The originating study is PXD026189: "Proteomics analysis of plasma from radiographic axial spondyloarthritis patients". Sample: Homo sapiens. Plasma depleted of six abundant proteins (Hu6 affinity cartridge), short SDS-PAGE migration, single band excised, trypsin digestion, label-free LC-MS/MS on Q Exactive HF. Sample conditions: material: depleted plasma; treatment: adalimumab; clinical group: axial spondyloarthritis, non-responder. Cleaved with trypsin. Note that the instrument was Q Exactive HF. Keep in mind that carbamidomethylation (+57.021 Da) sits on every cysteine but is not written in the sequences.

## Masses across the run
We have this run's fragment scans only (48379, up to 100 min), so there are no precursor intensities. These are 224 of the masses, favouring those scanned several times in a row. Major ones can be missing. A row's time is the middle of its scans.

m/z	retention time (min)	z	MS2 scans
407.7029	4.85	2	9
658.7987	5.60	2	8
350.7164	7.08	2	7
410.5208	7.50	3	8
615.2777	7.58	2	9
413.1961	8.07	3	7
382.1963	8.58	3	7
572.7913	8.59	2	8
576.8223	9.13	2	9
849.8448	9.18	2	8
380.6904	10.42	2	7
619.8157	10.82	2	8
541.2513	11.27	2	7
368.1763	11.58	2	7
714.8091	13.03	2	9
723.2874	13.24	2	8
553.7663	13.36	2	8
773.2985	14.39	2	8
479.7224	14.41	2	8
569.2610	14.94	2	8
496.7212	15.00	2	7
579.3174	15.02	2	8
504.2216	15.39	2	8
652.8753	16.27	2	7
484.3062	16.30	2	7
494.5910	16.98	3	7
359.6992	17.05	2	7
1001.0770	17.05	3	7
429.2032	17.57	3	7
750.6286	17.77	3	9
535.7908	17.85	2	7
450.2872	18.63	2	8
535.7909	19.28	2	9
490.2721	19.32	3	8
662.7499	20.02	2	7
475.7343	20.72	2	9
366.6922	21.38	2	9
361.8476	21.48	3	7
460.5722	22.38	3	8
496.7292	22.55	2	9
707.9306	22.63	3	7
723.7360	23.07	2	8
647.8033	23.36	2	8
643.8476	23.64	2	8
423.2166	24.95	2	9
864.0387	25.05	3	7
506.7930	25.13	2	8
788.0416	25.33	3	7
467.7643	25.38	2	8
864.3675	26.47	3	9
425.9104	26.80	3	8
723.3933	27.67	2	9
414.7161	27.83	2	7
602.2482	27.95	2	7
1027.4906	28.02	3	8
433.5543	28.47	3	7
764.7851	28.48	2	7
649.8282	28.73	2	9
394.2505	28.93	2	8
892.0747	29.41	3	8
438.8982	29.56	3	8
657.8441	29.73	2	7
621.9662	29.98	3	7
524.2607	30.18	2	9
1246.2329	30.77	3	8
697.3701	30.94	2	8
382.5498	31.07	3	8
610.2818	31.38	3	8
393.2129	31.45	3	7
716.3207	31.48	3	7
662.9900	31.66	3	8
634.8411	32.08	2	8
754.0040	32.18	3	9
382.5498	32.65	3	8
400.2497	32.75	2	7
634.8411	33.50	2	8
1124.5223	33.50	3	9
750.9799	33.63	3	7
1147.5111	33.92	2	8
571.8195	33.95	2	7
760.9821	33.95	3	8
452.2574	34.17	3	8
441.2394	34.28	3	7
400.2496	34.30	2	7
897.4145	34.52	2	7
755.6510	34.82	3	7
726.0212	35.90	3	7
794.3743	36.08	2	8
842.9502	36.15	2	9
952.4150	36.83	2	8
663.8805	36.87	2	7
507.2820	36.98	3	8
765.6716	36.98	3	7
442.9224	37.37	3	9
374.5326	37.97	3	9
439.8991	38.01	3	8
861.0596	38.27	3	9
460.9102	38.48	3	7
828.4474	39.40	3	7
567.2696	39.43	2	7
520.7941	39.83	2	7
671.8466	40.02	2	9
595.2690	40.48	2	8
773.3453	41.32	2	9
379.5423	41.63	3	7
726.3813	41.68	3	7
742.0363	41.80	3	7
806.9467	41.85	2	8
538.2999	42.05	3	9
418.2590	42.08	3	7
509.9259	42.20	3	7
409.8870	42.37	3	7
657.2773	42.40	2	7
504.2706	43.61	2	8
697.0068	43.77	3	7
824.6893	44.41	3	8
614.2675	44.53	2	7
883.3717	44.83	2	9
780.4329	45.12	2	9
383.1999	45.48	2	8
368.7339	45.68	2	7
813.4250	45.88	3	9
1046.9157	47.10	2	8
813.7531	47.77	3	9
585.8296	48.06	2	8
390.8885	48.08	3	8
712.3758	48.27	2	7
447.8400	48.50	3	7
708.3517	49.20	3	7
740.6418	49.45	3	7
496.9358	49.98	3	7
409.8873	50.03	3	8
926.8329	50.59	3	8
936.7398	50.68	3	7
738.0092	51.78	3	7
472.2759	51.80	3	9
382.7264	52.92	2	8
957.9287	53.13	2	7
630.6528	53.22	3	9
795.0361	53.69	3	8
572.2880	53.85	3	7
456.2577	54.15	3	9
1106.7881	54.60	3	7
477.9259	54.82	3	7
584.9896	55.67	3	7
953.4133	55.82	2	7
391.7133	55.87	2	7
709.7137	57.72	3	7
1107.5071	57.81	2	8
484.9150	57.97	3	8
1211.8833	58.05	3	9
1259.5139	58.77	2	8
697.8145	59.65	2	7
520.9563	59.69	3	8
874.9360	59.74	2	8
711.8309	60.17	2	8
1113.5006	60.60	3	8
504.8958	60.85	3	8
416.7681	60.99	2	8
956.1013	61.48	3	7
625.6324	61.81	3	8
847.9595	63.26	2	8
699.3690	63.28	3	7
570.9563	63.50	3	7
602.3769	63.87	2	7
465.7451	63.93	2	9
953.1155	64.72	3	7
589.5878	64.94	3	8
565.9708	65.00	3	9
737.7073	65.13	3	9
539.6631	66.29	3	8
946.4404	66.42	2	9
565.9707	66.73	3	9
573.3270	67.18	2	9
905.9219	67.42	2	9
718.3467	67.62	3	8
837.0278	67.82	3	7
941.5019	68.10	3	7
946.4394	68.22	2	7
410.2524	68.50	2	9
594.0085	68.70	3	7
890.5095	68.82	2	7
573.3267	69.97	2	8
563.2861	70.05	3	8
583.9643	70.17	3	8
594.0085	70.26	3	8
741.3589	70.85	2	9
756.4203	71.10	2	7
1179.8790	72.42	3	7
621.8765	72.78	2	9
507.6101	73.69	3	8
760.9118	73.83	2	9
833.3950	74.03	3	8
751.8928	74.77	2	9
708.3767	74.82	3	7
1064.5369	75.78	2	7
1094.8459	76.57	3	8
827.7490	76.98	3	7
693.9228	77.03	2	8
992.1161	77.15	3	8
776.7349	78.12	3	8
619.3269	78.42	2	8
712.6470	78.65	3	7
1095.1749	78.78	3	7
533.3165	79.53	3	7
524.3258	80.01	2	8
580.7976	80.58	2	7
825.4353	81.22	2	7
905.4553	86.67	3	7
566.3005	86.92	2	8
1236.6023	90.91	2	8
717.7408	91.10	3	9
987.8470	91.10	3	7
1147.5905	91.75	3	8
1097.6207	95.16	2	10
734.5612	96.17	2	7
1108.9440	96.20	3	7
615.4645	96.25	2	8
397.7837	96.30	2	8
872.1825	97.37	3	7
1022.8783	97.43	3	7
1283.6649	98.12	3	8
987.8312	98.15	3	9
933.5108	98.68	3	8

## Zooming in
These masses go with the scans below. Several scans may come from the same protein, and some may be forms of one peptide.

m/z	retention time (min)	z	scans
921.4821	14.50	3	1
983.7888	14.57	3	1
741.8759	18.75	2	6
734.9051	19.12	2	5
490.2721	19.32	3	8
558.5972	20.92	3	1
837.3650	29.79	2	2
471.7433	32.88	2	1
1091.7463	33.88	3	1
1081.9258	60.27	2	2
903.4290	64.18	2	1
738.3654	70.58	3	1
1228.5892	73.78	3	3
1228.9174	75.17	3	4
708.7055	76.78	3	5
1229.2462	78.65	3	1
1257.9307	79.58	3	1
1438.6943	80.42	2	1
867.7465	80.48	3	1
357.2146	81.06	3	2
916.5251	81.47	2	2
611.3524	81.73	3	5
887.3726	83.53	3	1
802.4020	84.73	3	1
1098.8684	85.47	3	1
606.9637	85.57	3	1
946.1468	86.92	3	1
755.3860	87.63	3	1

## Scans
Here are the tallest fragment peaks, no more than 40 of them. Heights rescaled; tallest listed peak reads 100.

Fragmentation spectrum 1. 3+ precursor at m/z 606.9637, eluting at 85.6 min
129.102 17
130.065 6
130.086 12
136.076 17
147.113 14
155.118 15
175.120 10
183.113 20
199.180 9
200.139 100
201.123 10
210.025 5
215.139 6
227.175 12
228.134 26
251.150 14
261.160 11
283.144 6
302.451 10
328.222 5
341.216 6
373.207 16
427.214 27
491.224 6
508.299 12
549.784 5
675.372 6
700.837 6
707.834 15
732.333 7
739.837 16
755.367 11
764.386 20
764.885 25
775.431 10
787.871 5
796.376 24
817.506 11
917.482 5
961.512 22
Peptide candidates:
- NILFVIDVSGSM(+15.99)WGVK plus a calcium ion in place of two protons (+37.947 Da), site not determined | 25%
- NILFVIDVSGSMW(+15.99)GVK and a calcium ion in place of two protons (+37.947 Da), position not fixed by the fragments | 5%
- another sequence or form | 70%
Matched peaks, taking the likeliest candidate: 129.102 [y(1)-H2O]; 130.086 [y(1)-NH3]; 147.113 [y(1)]; 200.139 [a(2)]; 228.134 [b(2)]; 341.216 [b(3)]; 707.834 [y(13)-CH4SO++]; 739.837 [y(13)++]; 787.871 [y(14)-NH3++]; 796.376 [y(14)++]

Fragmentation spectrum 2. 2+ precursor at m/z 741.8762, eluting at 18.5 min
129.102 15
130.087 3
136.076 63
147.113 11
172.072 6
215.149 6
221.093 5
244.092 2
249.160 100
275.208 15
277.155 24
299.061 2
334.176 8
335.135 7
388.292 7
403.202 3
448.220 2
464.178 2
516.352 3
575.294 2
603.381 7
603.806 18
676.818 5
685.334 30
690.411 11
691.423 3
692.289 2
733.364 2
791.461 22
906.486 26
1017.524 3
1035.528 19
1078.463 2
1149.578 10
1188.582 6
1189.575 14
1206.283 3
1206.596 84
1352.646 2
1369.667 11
Peptide candidates:
- IYGNQ(+0.98)DTSSQLKK | 99%
Matched peaks: 129.102 [y(1)-H2O]; 130.087 [y(1)-NH3]; 136.076 [imm. Y]; 147.113 [y(1)]; 172.072 [int GN]; 221.093 [int YG]; 244.092 [int NQ(+0.98)]; 249.160 [a(2)]; 275.208 [y(2)]; 277.155 [b(2)]; 334.176 [b(3)]; 335.135 [int YGN]; 388.292 [y(3)]; 448.220 [b(4)]; 464.178 [int YGNQ(+0.98)]; 516.352 [y(4)]; 575.294 [y(10)++]; 603.381 [y(5)]; 603.806 [y(11)++]; 676.818 [y(12)-NH3++]; 685.334 [y(12)++]; 690.411 [y(6)]; 692.289 [b(6)]; 733.364 [parent-NH3++]; 791.461 [y(7)]; 906.486 [y(8)]; 1017.524 [y(9)-H2O]; 1035.528 [y(9)]; 1149.578 [y(10)]; 1188.582 [y(11)-H2O]; 1189.575 [y(11)-NH3]; 1206.596 [y(11)]; 1352.646 [y(12)-NH3]; 1369.667 [y(12)]

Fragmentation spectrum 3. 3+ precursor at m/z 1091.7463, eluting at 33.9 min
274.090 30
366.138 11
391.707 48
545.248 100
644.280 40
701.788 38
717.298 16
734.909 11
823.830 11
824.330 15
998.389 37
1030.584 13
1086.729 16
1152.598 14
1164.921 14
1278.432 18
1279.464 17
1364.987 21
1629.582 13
Peptide candidates:
- LRCN(+0.98)GDNDCGDFSDEDDCESEPRPPCR | 85%
- another sequence or form | 15%
Matched peaks: 391.707 [y(6)++]; 545.248 [b(4)]; 644.280 [y(10)++]; 701.788 [y(11)++]; 717.298 [b(6)]; 823.830 [y(13)++]; 824.330 [y(13)++ iso1]; 998.389 [y(16)++]; 1278.432 [b(11)]; 1364.987 [y(23)++]

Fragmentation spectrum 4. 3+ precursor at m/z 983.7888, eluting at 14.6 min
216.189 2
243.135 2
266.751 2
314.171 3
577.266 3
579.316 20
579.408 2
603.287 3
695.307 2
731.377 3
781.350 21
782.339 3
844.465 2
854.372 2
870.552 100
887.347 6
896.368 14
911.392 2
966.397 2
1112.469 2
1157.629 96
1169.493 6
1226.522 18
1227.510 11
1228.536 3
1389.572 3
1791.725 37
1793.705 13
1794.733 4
Peptide candidates: not identified

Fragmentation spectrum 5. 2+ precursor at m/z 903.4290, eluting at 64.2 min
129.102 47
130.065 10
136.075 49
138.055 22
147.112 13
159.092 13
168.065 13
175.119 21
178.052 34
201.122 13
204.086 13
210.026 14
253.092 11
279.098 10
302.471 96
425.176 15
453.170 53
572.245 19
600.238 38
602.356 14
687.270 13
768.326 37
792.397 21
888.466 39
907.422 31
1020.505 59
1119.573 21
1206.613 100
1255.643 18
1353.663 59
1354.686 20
Peptide candidates:
- AEDHFSVIDFNQ(+0.98)NIR | 65%
- AEDHFSVIDFN(+0.98)QNIR | 25%
- AEDHFSVIDFNQN(+0.98)IR | 5%
Matched peaks, taking the likeliest candidate: 175.119 [y(1)]; 253.092 [int DH]; 425.176 [a(4)]; 453.170 [b(4)]; 572.245 [a(5)]; 600.238 [b(5)]; 687.270 [b(6)]; 768.326 [b(7)-H2O]; 792.397 [y(6)]; 907.422 [y(7)]; 1020.505 [y(8)]; 1119.573 [y(9)]; 1206.613 [y(10)]; 1353.663 [y(11)]

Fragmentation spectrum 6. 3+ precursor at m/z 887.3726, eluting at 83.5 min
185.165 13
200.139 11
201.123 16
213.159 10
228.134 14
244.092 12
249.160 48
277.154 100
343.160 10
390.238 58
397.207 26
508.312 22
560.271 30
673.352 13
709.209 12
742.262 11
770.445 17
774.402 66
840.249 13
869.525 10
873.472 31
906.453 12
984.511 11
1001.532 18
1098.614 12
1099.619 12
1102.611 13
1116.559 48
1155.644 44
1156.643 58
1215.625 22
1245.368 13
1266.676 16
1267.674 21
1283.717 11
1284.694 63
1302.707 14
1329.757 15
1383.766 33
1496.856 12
Peptide candidates:
- SLPGES(+79.97)EEM(+15.99)MEEVDQVTLYSYK | 35%
- SLPGES(+79.97)EEMM(+15.99)EEVDQVTLYSYK | 35%
- SLP(+15.99)GES(+79.97)EEMMEEVDQVTLYSYK | 10%
- another sequence or form | 20%
Matched peaks, taking the likeliest candidate: 201.123 [b(2)]; 343.160 [int VDQ]; 397.207 [y(3)]; 560.271 [y(4)]; 673.352 [y(5)]; 709.209 [int PGES(+79.97)EE]; 774.402 [y(6)]; 873.472 [y(7)]; 984.511 [y(8)-NH3]; 1001.532 [y(8)]; 1116.559 [y(9)]; 1215.625 [y(10)]

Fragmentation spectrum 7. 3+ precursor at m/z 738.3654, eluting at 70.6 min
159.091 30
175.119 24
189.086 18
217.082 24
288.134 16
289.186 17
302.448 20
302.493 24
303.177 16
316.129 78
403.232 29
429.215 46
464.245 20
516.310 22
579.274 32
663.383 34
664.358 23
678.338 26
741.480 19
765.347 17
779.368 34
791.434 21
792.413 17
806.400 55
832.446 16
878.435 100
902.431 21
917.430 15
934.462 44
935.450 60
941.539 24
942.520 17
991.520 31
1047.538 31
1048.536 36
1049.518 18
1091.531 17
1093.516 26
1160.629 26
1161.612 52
Peptide candidates:
- LGEHNIDVLEGN(+0.98)EQ(+0.98)FINAAK | 60%
- LGEHNIDVLEGN(+0.98)EQFINAAK with an M+1 precursor | 20%
- another sequence or form | 20%
Matched peaks, taking the likeliest candidate: 289.186 [y(3)]; 403.232 [y(4)]; 516.310 [y(5)]; 663.383 [y(6)]; 779.368 [b(7)]; 878.435 [b(8)]; 991.520 [b(9)]; 1093.516 [y(10)]

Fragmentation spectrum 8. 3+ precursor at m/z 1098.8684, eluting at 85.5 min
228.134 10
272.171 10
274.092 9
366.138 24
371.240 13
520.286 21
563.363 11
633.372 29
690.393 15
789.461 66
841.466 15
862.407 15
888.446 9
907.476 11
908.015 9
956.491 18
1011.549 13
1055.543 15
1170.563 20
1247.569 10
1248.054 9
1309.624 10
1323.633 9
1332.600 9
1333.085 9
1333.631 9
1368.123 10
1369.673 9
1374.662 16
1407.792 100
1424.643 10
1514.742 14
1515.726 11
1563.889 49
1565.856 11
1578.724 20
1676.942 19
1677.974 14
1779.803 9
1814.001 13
Peptide candidates:
- NVKENIQ(+0.98)DNISLFSLGM(+15.99)GFDVDYDFLKR | 25%
- N(+0.98)VKENIQDNISLFSLGM(+15.99)GFDVDYDFLKR | 20%
- NVKEN(+0.98)IQDNISLFSLGM(+15.99)GFDVDYDFLKR | 20%
- NVKENIQDN(+0.98)ISLFSLGM(+15.99)GFDVDYDFLKR | 15%
- another sequence or form | 20%
Matched peaks, taking the likeliest candidate: 563.363 [y(4)]; 841.466 [y(6)]; 956.491 [y(7)]; 1055.543 [y(8)]; 1170.563 [y(9)]; 1369.673 [b(12)]; 1374.662 [y(11)]; 1578.724 [y(13)]

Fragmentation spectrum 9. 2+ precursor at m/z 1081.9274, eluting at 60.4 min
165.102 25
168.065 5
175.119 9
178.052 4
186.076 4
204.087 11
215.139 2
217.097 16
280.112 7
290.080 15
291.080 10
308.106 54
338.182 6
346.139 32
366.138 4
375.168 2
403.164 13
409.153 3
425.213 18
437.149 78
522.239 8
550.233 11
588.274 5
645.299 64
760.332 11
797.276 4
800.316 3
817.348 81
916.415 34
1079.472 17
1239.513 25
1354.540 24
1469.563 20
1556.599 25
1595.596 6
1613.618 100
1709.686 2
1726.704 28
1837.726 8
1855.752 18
Peptide candidates:
- FCEIGSDDCYVGDGYSYR | 99%
Matched peaks: 175.119 [y(1)]; 280.112 [a(2)]; 290.080 [int CE]; 308.106 [b(2)]; 338.182 [y(2)]; 403.164 [int CEI]; 409.153 [a(3)]; 425.213 [y(3)]; 437.149 [b(3)]; 522.239 [a(4)]; 550.233 [b(4)]; 588.274 [y(4)]; 645.299 [y(5)]; 760.332 [y(6)]; 800.316 [y(7)-NH3]; 817.348 [y(7)]; 916.415 [y(8)]; 1079.472 [y(9)]; 1239.513 [y(10)]; 1354.540 [y(11)]; 1469.563 [y(12)]; 1556.599 [y(13)]; 1595.596 [y(14)-H2O]; 1613.618 [y(14)]; 1709.686 [y(15)-NH3]; 1726.704 [y(15)]; 1837.726 [y(16)-H2O]; 1855.752 [y(16)]

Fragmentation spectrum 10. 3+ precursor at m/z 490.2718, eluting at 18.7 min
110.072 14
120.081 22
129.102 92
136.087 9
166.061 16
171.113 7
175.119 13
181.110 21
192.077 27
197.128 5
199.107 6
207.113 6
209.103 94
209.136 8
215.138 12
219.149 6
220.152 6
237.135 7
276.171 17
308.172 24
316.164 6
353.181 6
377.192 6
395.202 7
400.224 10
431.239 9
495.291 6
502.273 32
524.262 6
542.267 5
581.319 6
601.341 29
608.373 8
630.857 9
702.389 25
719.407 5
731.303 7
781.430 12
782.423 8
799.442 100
Peptide candidates:
- AHVSFKPTVAQQR | 99%
Matched peaks: 110.072 [imm. H]; 120.081 [imm. F]; 171.113 [int VA]; 175.119 [y(1)]; 181.110 [a(2)]; 199.107 [int PT]; 209.103 [b(2)]; 237.135 [int HV]; 276.171 [int FK]; 308.172 [b(3)]; 377.192 [b(4)-H2O]; 395.202 [b(4)]; 400.224 [y(7)++]; 431.239 [y(3)]; 502.273 [y(4)]; 524.262 [b(5)-H2O]; 542.267 [b(5)]; 581.319 [y(10)++]; 601.341 [y(5)]; 630.857 [y(11)++]; 702.389 [y(6)]; 781.430 [y(7)-H2O]; 799.442 [y(7)]

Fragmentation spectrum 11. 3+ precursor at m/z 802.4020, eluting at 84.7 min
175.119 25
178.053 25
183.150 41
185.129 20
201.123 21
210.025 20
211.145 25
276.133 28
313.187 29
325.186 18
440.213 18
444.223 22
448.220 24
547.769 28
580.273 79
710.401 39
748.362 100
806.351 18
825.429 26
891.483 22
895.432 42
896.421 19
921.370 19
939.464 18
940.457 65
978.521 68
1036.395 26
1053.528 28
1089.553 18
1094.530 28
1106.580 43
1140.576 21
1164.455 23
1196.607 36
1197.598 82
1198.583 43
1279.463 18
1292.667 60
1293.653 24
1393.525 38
Peptide candidates:
- HVEDVPAFQALGSLN(+0.98)DLQFFR with an M+1 precursor | 90%
Matched peaks: 175.119 [y(1)]; 185.129 [int AL]; 201.123 [int SL]; 276.133 [int FQ]; 313.187 [int QAL]; 444.223 [int PAFQ]; 448.220 [b(8)++]; 547.769 [b(10)++]; 580.273 [b(5)]; 710.401 [y(5)]; 748.362 [b(7)]; 825.429 [y(6)]; 895.432 [b(8)]; 940.457 [y(7)]; 1053.528 [y(8)]; 1094.530 [b(10)]; 1140.576 [y(9)]; 1197.598 [y(10)]; 1292.667 [y(11)-H2O]; 1293.653 [y(11)-NH3]

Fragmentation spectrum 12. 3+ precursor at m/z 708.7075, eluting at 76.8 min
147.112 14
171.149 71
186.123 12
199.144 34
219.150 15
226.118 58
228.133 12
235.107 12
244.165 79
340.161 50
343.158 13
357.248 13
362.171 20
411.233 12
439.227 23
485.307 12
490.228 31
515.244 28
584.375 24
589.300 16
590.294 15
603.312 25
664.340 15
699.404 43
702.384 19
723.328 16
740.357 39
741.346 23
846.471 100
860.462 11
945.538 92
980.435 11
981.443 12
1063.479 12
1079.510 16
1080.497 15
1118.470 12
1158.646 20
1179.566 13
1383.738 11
Peptide candidates:
- VVNN(+0.98)SPQPQNVVFDVQIPK with an M+1 precursor | 30%
- VVNN(+0.98)SPQ(+0.98)PQNVVFDVQIPK | 25%
- VVN(+0.98)NSPQ(+0.98)PQNVVFDVQIPK | 20%
- another sequence or form | 25%
Matched peaks, taking the likeliest candidate: 147.112 [y(1)]; 171.149 [a(2)]; 199.144 [b(2)]; 226.118 [int PQ]; 228.133 [int VQ]; 244.165 [y(2)]; 340.161 [int PQN]; 343.158 [int DVQ]; 357.248 [y(3)]; 362.171 [int VFD]; 439.227 [int PQNV]; 485.307 [y(4)]; 490.228 [int FDVQ]; 515.244 [b(5)]; 584.375 [y(5)]; 664.340 [int PQPQNV]; 699.404 [y(6)]; 723.328 [b(7)-NH3]; 740.357 [b(7)]; 846.471 [y(7)]; 945.538 [y(8)]; 1079.510 [b(10)]; 1158.646 [y(10)]

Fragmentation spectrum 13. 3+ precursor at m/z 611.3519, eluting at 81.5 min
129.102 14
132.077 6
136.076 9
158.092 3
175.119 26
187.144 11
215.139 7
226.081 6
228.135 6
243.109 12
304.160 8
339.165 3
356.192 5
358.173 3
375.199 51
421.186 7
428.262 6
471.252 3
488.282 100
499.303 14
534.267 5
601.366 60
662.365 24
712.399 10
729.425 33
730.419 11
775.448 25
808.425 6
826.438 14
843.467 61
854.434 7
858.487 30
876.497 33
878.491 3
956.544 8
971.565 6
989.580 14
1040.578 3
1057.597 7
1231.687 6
Peptide candidates:
- KLWAYLTINQLLAER | 99%
Matched peaks: 136.076 [imm. Y]; 158.092 [y(1)-NH3]; 175.119 [y(1)]; 187.144 [int LT-CO]; 215.139 [int LT]; 228.135 [int IN]; 243.109 [int NQ]; 304.160 [y(2)]; 356.192 [int INQ]; 358.173 [y(3)-NH3]; 375.199 [y(3)]; 421.186 [int WAY]; 428.262 [b(3)]; 471.252 [y(4)-NH3]; 488.282 [y(4)]; 499.303 [b(4)]; 534.267 [int LWAY]; 601.366 [y(5)]; 662.365 [b(5)]; 712.399 [y(6)-NH3]; 729.425 [y(6)]; 775.448 [b(6)]; 826.438 [y(7)-NH3]; 843.467 [y(7)]; 858.487 [b(7)-H2O]; 876.497 [b(7)]; 956.544 [y(8)]; 971.565 [b(8)-H2O]; 989.580 [b(8)]; 1040.578 [y(9)-NH3]; 1057.597 [y(9)]; 1231.687 [b(10)]

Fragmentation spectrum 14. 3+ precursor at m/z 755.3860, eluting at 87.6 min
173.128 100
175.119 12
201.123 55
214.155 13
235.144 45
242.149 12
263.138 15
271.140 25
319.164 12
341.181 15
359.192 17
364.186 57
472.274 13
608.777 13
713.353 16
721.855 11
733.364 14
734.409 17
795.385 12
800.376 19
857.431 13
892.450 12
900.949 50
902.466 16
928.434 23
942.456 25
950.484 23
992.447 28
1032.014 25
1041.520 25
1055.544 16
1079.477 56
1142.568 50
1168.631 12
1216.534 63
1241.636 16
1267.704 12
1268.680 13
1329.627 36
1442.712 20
Peptide candidates: unidentified

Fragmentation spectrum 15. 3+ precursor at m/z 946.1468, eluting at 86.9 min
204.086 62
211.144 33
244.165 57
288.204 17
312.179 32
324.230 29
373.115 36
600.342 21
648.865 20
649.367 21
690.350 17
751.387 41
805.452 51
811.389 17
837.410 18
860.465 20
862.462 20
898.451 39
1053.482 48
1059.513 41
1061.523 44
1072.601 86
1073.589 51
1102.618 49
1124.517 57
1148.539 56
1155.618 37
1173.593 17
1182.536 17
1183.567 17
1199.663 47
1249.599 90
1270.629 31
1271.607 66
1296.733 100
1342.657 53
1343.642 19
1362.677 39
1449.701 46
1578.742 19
Peptide candidates: unknown

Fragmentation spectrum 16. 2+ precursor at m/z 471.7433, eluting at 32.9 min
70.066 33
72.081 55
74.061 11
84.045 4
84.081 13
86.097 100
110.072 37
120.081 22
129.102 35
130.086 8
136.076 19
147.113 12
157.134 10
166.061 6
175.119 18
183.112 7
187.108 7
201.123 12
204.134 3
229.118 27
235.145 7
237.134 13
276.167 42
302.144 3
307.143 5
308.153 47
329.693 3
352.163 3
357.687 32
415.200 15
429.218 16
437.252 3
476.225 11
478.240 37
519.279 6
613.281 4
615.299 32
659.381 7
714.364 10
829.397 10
Peptide candidates:
- IDVHW(+15.99)TR | 90%
Matched peaks: 72.081 [imm. V]; 74.061 [imm. T]; 86.097 [imm. L/I]; 110.072 [imm. H]; 175.119 [y(1)]; 201.123 [a(2)]; 229.118 [b(2)]; 237.134 [int VH]; 276.167 [y(2)]; 308.153 [y(4)++]; 352.163 [int DVH]; 357.687 [y(5)++]; 415.200 [y(6)++]; 478.240 [y(3)]; 615.299 [y(4)]; 714.364 [y(5)]; 829.397 [y(6)]

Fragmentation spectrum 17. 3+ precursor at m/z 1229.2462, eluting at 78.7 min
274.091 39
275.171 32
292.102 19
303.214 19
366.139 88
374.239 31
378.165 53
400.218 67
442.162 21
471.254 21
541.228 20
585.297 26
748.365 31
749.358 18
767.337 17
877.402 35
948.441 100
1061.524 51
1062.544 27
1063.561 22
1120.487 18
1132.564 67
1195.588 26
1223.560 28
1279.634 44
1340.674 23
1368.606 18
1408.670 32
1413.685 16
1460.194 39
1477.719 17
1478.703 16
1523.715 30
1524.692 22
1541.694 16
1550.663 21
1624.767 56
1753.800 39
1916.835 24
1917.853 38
Peptide candidates:
- NVQ(+0.98)FNYPHTSVTDVTQ(+0.98)NNFHNYFGGSEIVVAGK | 10%
- NVQ(+0.98)FNYPHTSVTDVTQN(+0.98)NFHNYFGGSEIVVAGK | 10%
- NVQ(+0.98)FNYPHTSVTDVTQNN(+0.98)FHNYFGGSEIVVAGK | 5%
- NVQFN(+0.98)YPHTSVTDVTQ(+0.98)NNFHNYFGGSEIVVAGK | 5%
- another sequence or form | 70%
Matched peaks, taking the likeliest candidate: 275.171 [y(3)]; 374.239 [y(4)]; 767.337 [b(6)]; 1063.561 [y(11)]; 1223.560 [parent-NH3+++]; 1340.674 [y(13)]; 1460.194 [y(27)++]; 1477.719 [y(14)]; 1550.663 [b(27)++]

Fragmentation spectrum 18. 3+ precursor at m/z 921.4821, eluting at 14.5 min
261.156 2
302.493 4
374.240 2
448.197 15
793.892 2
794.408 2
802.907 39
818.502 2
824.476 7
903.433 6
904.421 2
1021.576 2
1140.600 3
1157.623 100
Peptide candidates:
- KHEEDLHILHHRLELQADSSLNK | 35%
- another sequence or form | 65%
Matched peaks: 261.156 [y(2)]; 374.240 [y(3)]

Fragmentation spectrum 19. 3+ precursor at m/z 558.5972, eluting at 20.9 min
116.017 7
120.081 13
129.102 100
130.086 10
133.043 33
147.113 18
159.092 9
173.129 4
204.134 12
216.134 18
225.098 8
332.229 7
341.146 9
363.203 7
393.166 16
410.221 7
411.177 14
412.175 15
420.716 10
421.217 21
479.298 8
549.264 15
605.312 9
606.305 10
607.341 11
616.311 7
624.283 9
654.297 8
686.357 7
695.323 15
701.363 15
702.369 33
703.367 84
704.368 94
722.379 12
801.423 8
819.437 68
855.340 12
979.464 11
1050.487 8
Peptide candidates:
- SKFTCACPDQFKGK | 99%
Matched peaks: 120.081 [imm. F]; 129.102 [y(1)-H2O]; 130.086 [y(1)-NH3]; 133.043 [imm. C(cam)]; 147.113 [y(1)]; 204.134 [y(2)]; 216.134 [b(2)]; 332.229 [y(3)]; 341.146 [int PDQ]; 363.203 [b(3)]; 410.221 [y(7)++]; 479.298 [y(4)]; 616.311 [int PDQFK]; 624.283 [b(5)]; 695.323 [b(6)]; 704.368 [y(6)-H2O]; 722.379 [y(6)]; 801.423 [y(7)-H2O]; 819.437 [y(7)]; 855.340 [b(7)]; 979.464 [y(8)]

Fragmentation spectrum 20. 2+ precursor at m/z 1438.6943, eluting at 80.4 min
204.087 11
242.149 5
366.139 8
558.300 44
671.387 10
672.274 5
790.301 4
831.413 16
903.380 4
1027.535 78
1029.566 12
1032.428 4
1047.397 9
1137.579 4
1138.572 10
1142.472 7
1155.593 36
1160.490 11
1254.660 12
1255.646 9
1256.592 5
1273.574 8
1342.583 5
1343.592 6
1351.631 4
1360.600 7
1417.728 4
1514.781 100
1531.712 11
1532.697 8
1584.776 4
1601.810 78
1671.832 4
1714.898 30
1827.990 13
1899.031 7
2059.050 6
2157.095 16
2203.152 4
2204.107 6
Peptide candidates:
- LQEDADGSCALLSPYVQPVCLPSGAAR with an M+2 precursor | 90%
Matched peaks: 242.149 [b(2)]; 558.300 [y(6)]; 671.387 [y(7)]; 831.413 [y(8)]; 1027.535 [y(10)]; 1047.397 [b(10)]; 1137.579 [y(11)-H2O]; 1138.572 [y(11)-NH3]; 1142.472 [b(11)-H2O]; 1155.593 [y(11)]; 1160.490 [b(11)]; 1254.660 [y(12)]; 1273.574 [b(12)]; 1342.583 [b(13)-H2O]; 1343.592 [b(13)-NH3]; 1360.600 [b(13)]; 1417.728 [y(13)]; 1514.781 [y(14)]; 1584.776 [y(15)-NH3]; 1601.810 [y(15)]; 1714.898 [y(16)]; 1827.990 [y(17)]; 1899.031 [y(18)]; 2059.050 [y(19)]

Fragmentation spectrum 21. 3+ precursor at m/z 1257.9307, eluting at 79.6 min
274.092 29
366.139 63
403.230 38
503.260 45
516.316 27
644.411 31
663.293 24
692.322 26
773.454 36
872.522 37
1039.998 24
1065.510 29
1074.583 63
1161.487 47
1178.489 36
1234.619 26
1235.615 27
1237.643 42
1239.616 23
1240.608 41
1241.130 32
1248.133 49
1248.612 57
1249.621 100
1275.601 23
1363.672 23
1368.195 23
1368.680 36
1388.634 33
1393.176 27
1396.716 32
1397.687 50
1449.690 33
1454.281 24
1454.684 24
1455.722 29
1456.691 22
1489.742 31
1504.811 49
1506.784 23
Peptide candidates:
- RGVLKELPDQDGDVTVNFENSN(+0.98)GHM(+15.99)IPIGEESTR with an M+1 precursor | 15%
- RGVLKELPDQDGDVTVN(+0.98)FENSNGHM(+15.99)IPIGEESTR with an M+1 precursor | 10%
- RGVLKELPDQDGDVTVNFEN(+0.98)SNGHM(+15.99)IPIGEESTR with an M+1 precursor | 10%
- RGVLKELPDQ(+0.98)DGDVTVNFENSNGHM(+15.99)IPIGEESTR with an M+1 precursor | 5%
- another sequence or form | 60%
Matched peaks, taking the likeliest candidate: 1234.619 [b(11)-NH3]; 1235.615 [b(11)-NH3 iso1]

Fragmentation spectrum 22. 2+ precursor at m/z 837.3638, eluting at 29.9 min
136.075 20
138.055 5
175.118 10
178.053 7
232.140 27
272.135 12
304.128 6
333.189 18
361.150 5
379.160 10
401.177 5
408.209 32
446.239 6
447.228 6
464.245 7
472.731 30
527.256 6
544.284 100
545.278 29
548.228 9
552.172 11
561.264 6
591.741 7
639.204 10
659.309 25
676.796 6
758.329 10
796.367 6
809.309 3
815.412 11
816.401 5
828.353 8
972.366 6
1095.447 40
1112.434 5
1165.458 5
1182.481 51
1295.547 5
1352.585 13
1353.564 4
Peptide candidates: none found

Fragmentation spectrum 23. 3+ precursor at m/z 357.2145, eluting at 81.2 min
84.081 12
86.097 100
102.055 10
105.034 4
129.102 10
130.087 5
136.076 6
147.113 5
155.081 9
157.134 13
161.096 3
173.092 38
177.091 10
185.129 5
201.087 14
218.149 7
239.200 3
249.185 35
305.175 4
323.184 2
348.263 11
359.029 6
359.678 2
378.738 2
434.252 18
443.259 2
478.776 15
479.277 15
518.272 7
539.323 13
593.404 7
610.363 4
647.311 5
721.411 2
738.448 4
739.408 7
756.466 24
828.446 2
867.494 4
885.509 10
Peptide candidates:
- LAVHQRAFK | 20%
- LAEGFPLPLL | 15%
- another sequence or form | 65%
Matched peaks, taking the likeliest candidate: 84.081 [imm. K-NH3]; 86.097 [imm. L/I]; 129.102 [y(1)-H2O]; 130.087 [y(1)-NH3]; 147.113 [y(1)]; 157.134 [a(2)]; 185.129 [b(2)]; 443.259 [y(7)++]; 478.776 [y(8)++]; 479.277 [y(8)++ iso1]; 885.509 [y(7)]

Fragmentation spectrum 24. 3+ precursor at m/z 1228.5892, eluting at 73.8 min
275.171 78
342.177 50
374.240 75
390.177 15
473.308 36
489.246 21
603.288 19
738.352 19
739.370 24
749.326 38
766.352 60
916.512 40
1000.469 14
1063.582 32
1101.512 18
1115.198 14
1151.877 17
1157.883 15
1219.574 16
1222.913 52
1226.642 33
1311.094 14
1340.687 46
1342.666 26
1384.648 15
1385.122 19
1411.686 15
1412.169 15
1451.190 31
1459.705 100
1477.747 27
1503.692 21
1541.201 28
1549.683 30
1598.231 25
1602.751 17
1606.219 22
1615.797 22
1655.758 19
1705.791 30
Peptide candidates:
- NVQFNYPHTSVTDVTQNNFHNYFGGSEIVVAGK | 99%
Matched peaks: 275.171 [y(3)]; 342.177 [b(3)]; 374.240 [y(4)]; 390.177 [int QFN]; 473.308 [y(5)]; 489.246 [b(4)]; 603.288 [b(5)]; 738.352 [a(6)]; 739.370 [y(14)++]; 749.326 [b(6)-NH3]; 766.352 [b(6)]; 916.512 [y(10)]; 1000.469 [b(8)]; 1063.582 [y(11)]; 1101.512 [b(9)]; 1222.913 [parent-NH3+++]; 1226.642 [y(12)]; 1311.094 [b(22)++]; 1340.687 [y(13)]; 1342.666 [y(25)++]; 1451.190 [y(27)-NH3++]; 1459.705 [y(27)++]; 1477.747 [y(14)]; 1503.692 [b(13)]; 1549.683 [b(27)++]; 1602.751 [b(14)]; 1606.219 [b(28)++]; 1655.758 [b(29)++]

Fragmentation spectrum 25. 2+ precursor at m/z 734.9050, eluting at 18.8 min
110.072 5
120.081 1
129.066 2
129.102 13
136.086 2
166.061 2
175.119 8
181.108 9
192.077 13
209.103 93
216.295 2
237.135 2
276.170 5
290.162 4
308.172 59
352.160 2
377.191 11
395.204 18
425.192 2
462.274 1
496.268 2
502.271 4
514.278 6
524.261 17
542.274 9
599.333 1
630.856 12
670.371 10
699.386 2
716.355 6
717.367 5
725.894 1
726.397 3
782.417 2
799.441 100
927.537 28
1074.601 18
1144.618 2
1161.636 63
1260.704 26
Same neutral mass as scan 10, at another charge and at about the same time. Recurring here: that scan's b(2), b(3), b(4), b(5), y(1), y(4), y(7) and y(11)++.
Peptide candidates:
- AHVSFKPTVAQQR | 99%
Matched peaks: 110.072 [imm. H]; 120.081 [imm. F]; 175.119 [y(1)]; 181.108 [a(2)]; 209.103 [b(2)]; 237.135 [int HV]; 276.170 [int FK]; 290.162 [b(3)-H2O]; 308.172 [b(3)]; 377.191 [b(4)-H2O]; 395.204 [b(4)]; 462.274 [int VSFK]; 502.271 [y(4)]; 514.278 [a(5)]; 524.261 [b(5)-H2O]; 542.274 [b(5)]; 630.856 [y(11)++]; 670.371 [b(6)]; 699.386 [y(12)++]; 725.894 [parent-H2O++]; 726.397 [parent-NH3++]; 782.417 [y(7)-NH3]; 799.441 [y(7)]; 927.537 [y(8)]; 1074.601 [y(9)]; 1144.618 [y(10)-NH3]; 1161.636 [y(10)]; 1260.704 [y(11)]

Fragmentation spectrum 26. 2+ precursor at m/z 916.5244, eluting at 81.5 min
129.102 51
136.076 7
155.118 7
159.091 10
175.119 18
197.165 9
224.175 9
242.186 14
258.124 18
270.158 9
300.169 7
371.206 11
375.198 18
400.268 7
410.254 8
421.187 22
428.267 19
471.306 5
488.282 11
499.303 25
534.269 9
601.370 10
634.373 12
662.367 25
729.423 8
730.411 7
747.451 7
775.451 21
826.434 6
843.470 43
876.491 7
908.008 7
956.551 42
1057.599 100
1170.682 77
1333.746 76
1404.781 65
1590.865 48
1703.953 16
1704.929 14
Same neutral mass as scan 13, at another charge and at about the same time. The peaks in common include scan 13's y(1), y(3), y(4), y(5), y(6), y(7), y(8) and y(9).
Peptide candidates:
- KLWAYLTINQLLAER | 99%
Matched peaks: 136.076 [imm. Y]; 159.091 [imm. W]; 175.119 [y(1)]; 224.175 [b(2)-H2O]; 242.186 [b(2)]; 258.124 [int WA]; 300.169 [int LW]; 371.206 [int LWA]; 375.198 [y(3)]; 400.268 [a(3)]; 410.254 [b(3)-H2O]; 421.187 [int WAY]; 428.267 [b(3)]; 471.306 [a(4)]; 488.282 [y(4)]; 499.303 [b(4)]; 534.269 [int LWAY]; 601.370 [y(5)]; 634.373 [a(5)]; 662.367 [b(5)]; 729.423 [y(6)]; 747.451 [a(6)]; 775.451 [b(6)]; 826.434 [y(7)-NH3]; 843.470 [y(7)]; 876.491 [b(7)]; 908.008 [parent-NH3++]; 956.551 [y(8)]; 1057.599 [y(9)]; 1170.682 [y(10)]; 1333.746 [y(11)]; 1404.781 [y(12)]; 1590.865 [y(13)]; 1703.953 [y(14)]

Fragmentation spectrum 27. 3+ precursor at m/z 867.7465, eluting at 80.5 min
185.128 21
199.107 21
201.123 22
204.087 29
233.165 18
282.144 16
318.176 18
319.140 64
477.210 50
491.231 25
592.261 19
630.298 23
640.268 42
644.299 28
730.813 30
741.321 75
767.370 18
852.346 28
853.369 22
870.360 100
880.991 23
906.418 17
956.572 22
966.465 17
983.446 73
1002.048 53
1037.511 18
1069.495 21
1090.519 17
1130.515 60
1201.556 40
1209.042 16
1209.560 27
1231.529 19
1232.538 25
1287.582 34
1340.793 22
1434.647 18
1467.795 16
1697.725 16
Peptide candidates:
- ALPTTYEKGEYFAFLETYGTHY | 90%
Matched peaks: 185.128 [b(2)]; 199.107 [int PT]; 319.140 [y(2)]; 477.210 [y(4)]; 592.261 [int PTTYE]; 640.268 [y(5)]; 741.321 [y(6)]; 852.346 [y(7)-H2O]; 870.360 [y(7)]; 983.446 [y(8)]; 1130.515 [y(9)]; 1201.556 [y(10)]; 1209.042 [y(20)++]; 1697.725 [y(14)]

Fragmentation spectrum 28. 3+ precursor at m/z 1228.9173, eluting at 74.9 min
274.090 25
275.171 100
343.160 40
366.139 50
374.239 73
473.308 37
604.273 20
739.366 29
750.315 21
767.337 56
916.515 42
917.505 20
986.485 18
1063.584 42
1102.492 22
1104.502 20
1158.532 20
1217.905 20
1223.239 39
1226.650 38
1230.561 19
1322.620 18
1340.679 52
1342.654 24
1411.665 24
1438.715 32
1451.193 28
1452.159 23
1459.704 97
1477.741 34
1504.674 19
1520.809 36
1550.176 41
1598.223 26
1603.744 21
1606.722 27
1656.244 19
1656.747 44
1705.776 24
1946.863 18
Compared with scan 24, this peptide measures about 0.98 Da heavier. Shared peaks include that scan's y(10), y(11), y(12), y(13), y(14), y(14)++, y(25)++ and y(27)++. Moved by the same mass: scan 24's b(3) to 343.160, b(5) to 604.273, b(6) to 767.337, b(9) to 1102.492, b(13) to 1504.674.
Peptide candidates:
- NVQ(+0.98)FNYPHTSVTDVTQNNFHNYFGGSEIVVAGK | 55%
- N(+0.98)VQFNYPHTSVTDVTQNNFHNYFGGSEIVVAGK | 40%
Matched peaks, taking the likeliest candidate: 275.171 [y(3)]; 343.160 [b(3)]; 374.239 [y(4)]; 473.308 [y(5)]; 604.273 [b(5)]; 739.366 [y(14)++]; 750.315 [b(6)-NH3]; 767.337 [b(6)]; 916.515 [y(10)]; 1063.584 [y(11)]; 1102.492 [b(9)]; 1104.502 [b(19)++]; 1223.239 [parent-NH3+++]; 1226.650 [y(12)]; 1340.679 [y(13)]; 1342.654 [y(25)++]; 1451.193 [y(27)-NH3++]; 1459.704 [y(27)++]; 1477.741 [y(14)]; 1504.674 [b(13)]; 1550.176 [b(27)++]; 1598.223 [b(28)-NH3++]; 1603.744 [b(14)]; 1606.722 [b(28)++]; 1656.244 [b(29)++]; 1656.747 [b(29)++ iso1]; 1705.776 [b(30)++]; 1946.863 [b(17)]

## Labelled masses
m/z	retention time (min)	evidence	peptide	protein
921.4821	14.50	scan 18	KHEEDLHILHHRLELQADSSLNK (only a guess)	-
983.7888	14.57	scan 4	unlabelled	-
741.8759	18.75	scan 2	IYGNQ(+0.98)DTSSQLKK	ITIH2
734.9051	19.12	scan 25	AHVSFKPTVAQQR	ITIH2
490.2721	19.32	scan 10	AHVSFKPTVAQQR	ITIH2
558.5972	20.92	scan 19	SKFTCACPDQFKGK	HABP2
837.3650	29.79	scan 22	unlabelled	-
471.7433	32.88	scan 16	IDVHW(+15.99)TR	AZGP1
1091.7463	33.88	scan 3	LRCN(+0.98)GDNDCGDFSDEDDCESEPRPPCR	C9
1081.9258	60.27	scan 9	FCEIGSDDCYVGDGYSYR	HABP2
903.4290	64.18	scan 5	AEDHFSVIDFNQ(+0.98)NIR (site uncertain)	ITIH2
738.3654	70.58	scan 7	LGEHNIDVLEGN(+0.98)EQ(+0.98)FINAAK (uncertain)	Trypsin (P00761) of Sus scrofa, a contaminant, if the peptide is right
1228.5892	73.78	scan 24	NVQFNYPHTSVTDVTQNNFHNYFGGSEIVVAGK	ITIH2
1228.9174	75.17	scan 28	NVQ(+0.98)FNYPHTSVTDVTQNNFHNYFGGSEIVVAGK (site uncertain)	ITIH2
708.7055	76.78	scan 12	VVNN(+0.98)SPQPQNVVFDVQIPK with an M+1 precursor (only a guess)	ITIH2, if the peptide is right
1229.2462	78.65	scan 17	NVQ(+0.98)FNYPHTSVTDVTQ(+0.98)NNFHNYFGGSEIVVAGK (only a guess)	ITIH2, if the peptide is right
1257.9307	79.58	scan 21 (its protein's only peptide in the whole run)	RGVLKELPDQDGDVTVNFENSN(+0.98)GHM(+15.99)IPIGEESTR with an M+1 precursor (only a guess)	PHACTR2, if the peptide is right (rests on one peptide)
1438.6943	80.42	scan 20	LQEDADGSCALLSPYVQPVCLPSGAAR with an M+2 precursor	-
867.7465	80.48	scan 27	ALPTTYEKGEYFAFLETYGTHY	C9
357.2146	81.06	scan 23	LAVHQRAFK (only a guess)	-
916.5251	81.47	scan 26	KLWAYLTINQLLAER	ITIH2
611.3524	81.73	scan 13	KLWAYLTINQLLAER	ITIH2
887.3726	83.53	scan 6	SLPGES(+79.97)EEM(+15.99)MEEVDQVTLYSYK (only a guess)	ITIH2, if the peptide is right
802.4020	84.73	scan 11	HVEDVPAFQALGSLN(+0.98)DLQFFR with an M+1 precursor	AZGP1
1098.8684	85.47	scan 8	NVKENIQ(+0.98)DNISLFSLGM(+15.99)GFDVDYDFLKR (site uncertain)	ITIH2
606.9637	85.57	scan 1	NILFVIDVSGSM(+15.99)WGVK, carrying a calcium ion in place of two protons (+37.947 Da) at an undetermined site (only a guess)	ITIH2, if the peptide is right
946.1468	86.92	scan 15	unlabelled	-
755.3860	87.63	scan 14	unlabelled	-

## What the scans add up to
- Scans 2, 5, 8, 10, 13, 24, 25, 26 and 28: 6 peptides of Inter-alpha-trypsin inhibitor heavy chain H2 (ITIH2, P19823). These scans cover residues 247-259, 342-356, 437-464, 476-488, 500-532 and 582-596 of its 946 residues. Scans 1, 6, 12 and 17 may belong here too.
- Scans 3 and 27: 2 peptides of Complement component C9 (C9, P02748). These scans cover residues 117-143 and 325-346 of its 559 residues.
- Scans 9 and 19: 2 peptides of Factor VII-activating protease (HABP2, Q14520). These scans cover residues 172-203 of its 560 residues.
- Scans 11 and 16: 2 peptides of Zinc-alpha-2-glycoprotein (AZGP1, P25311). These scans cover residues 40-60 and 235-241 of its 298 residues.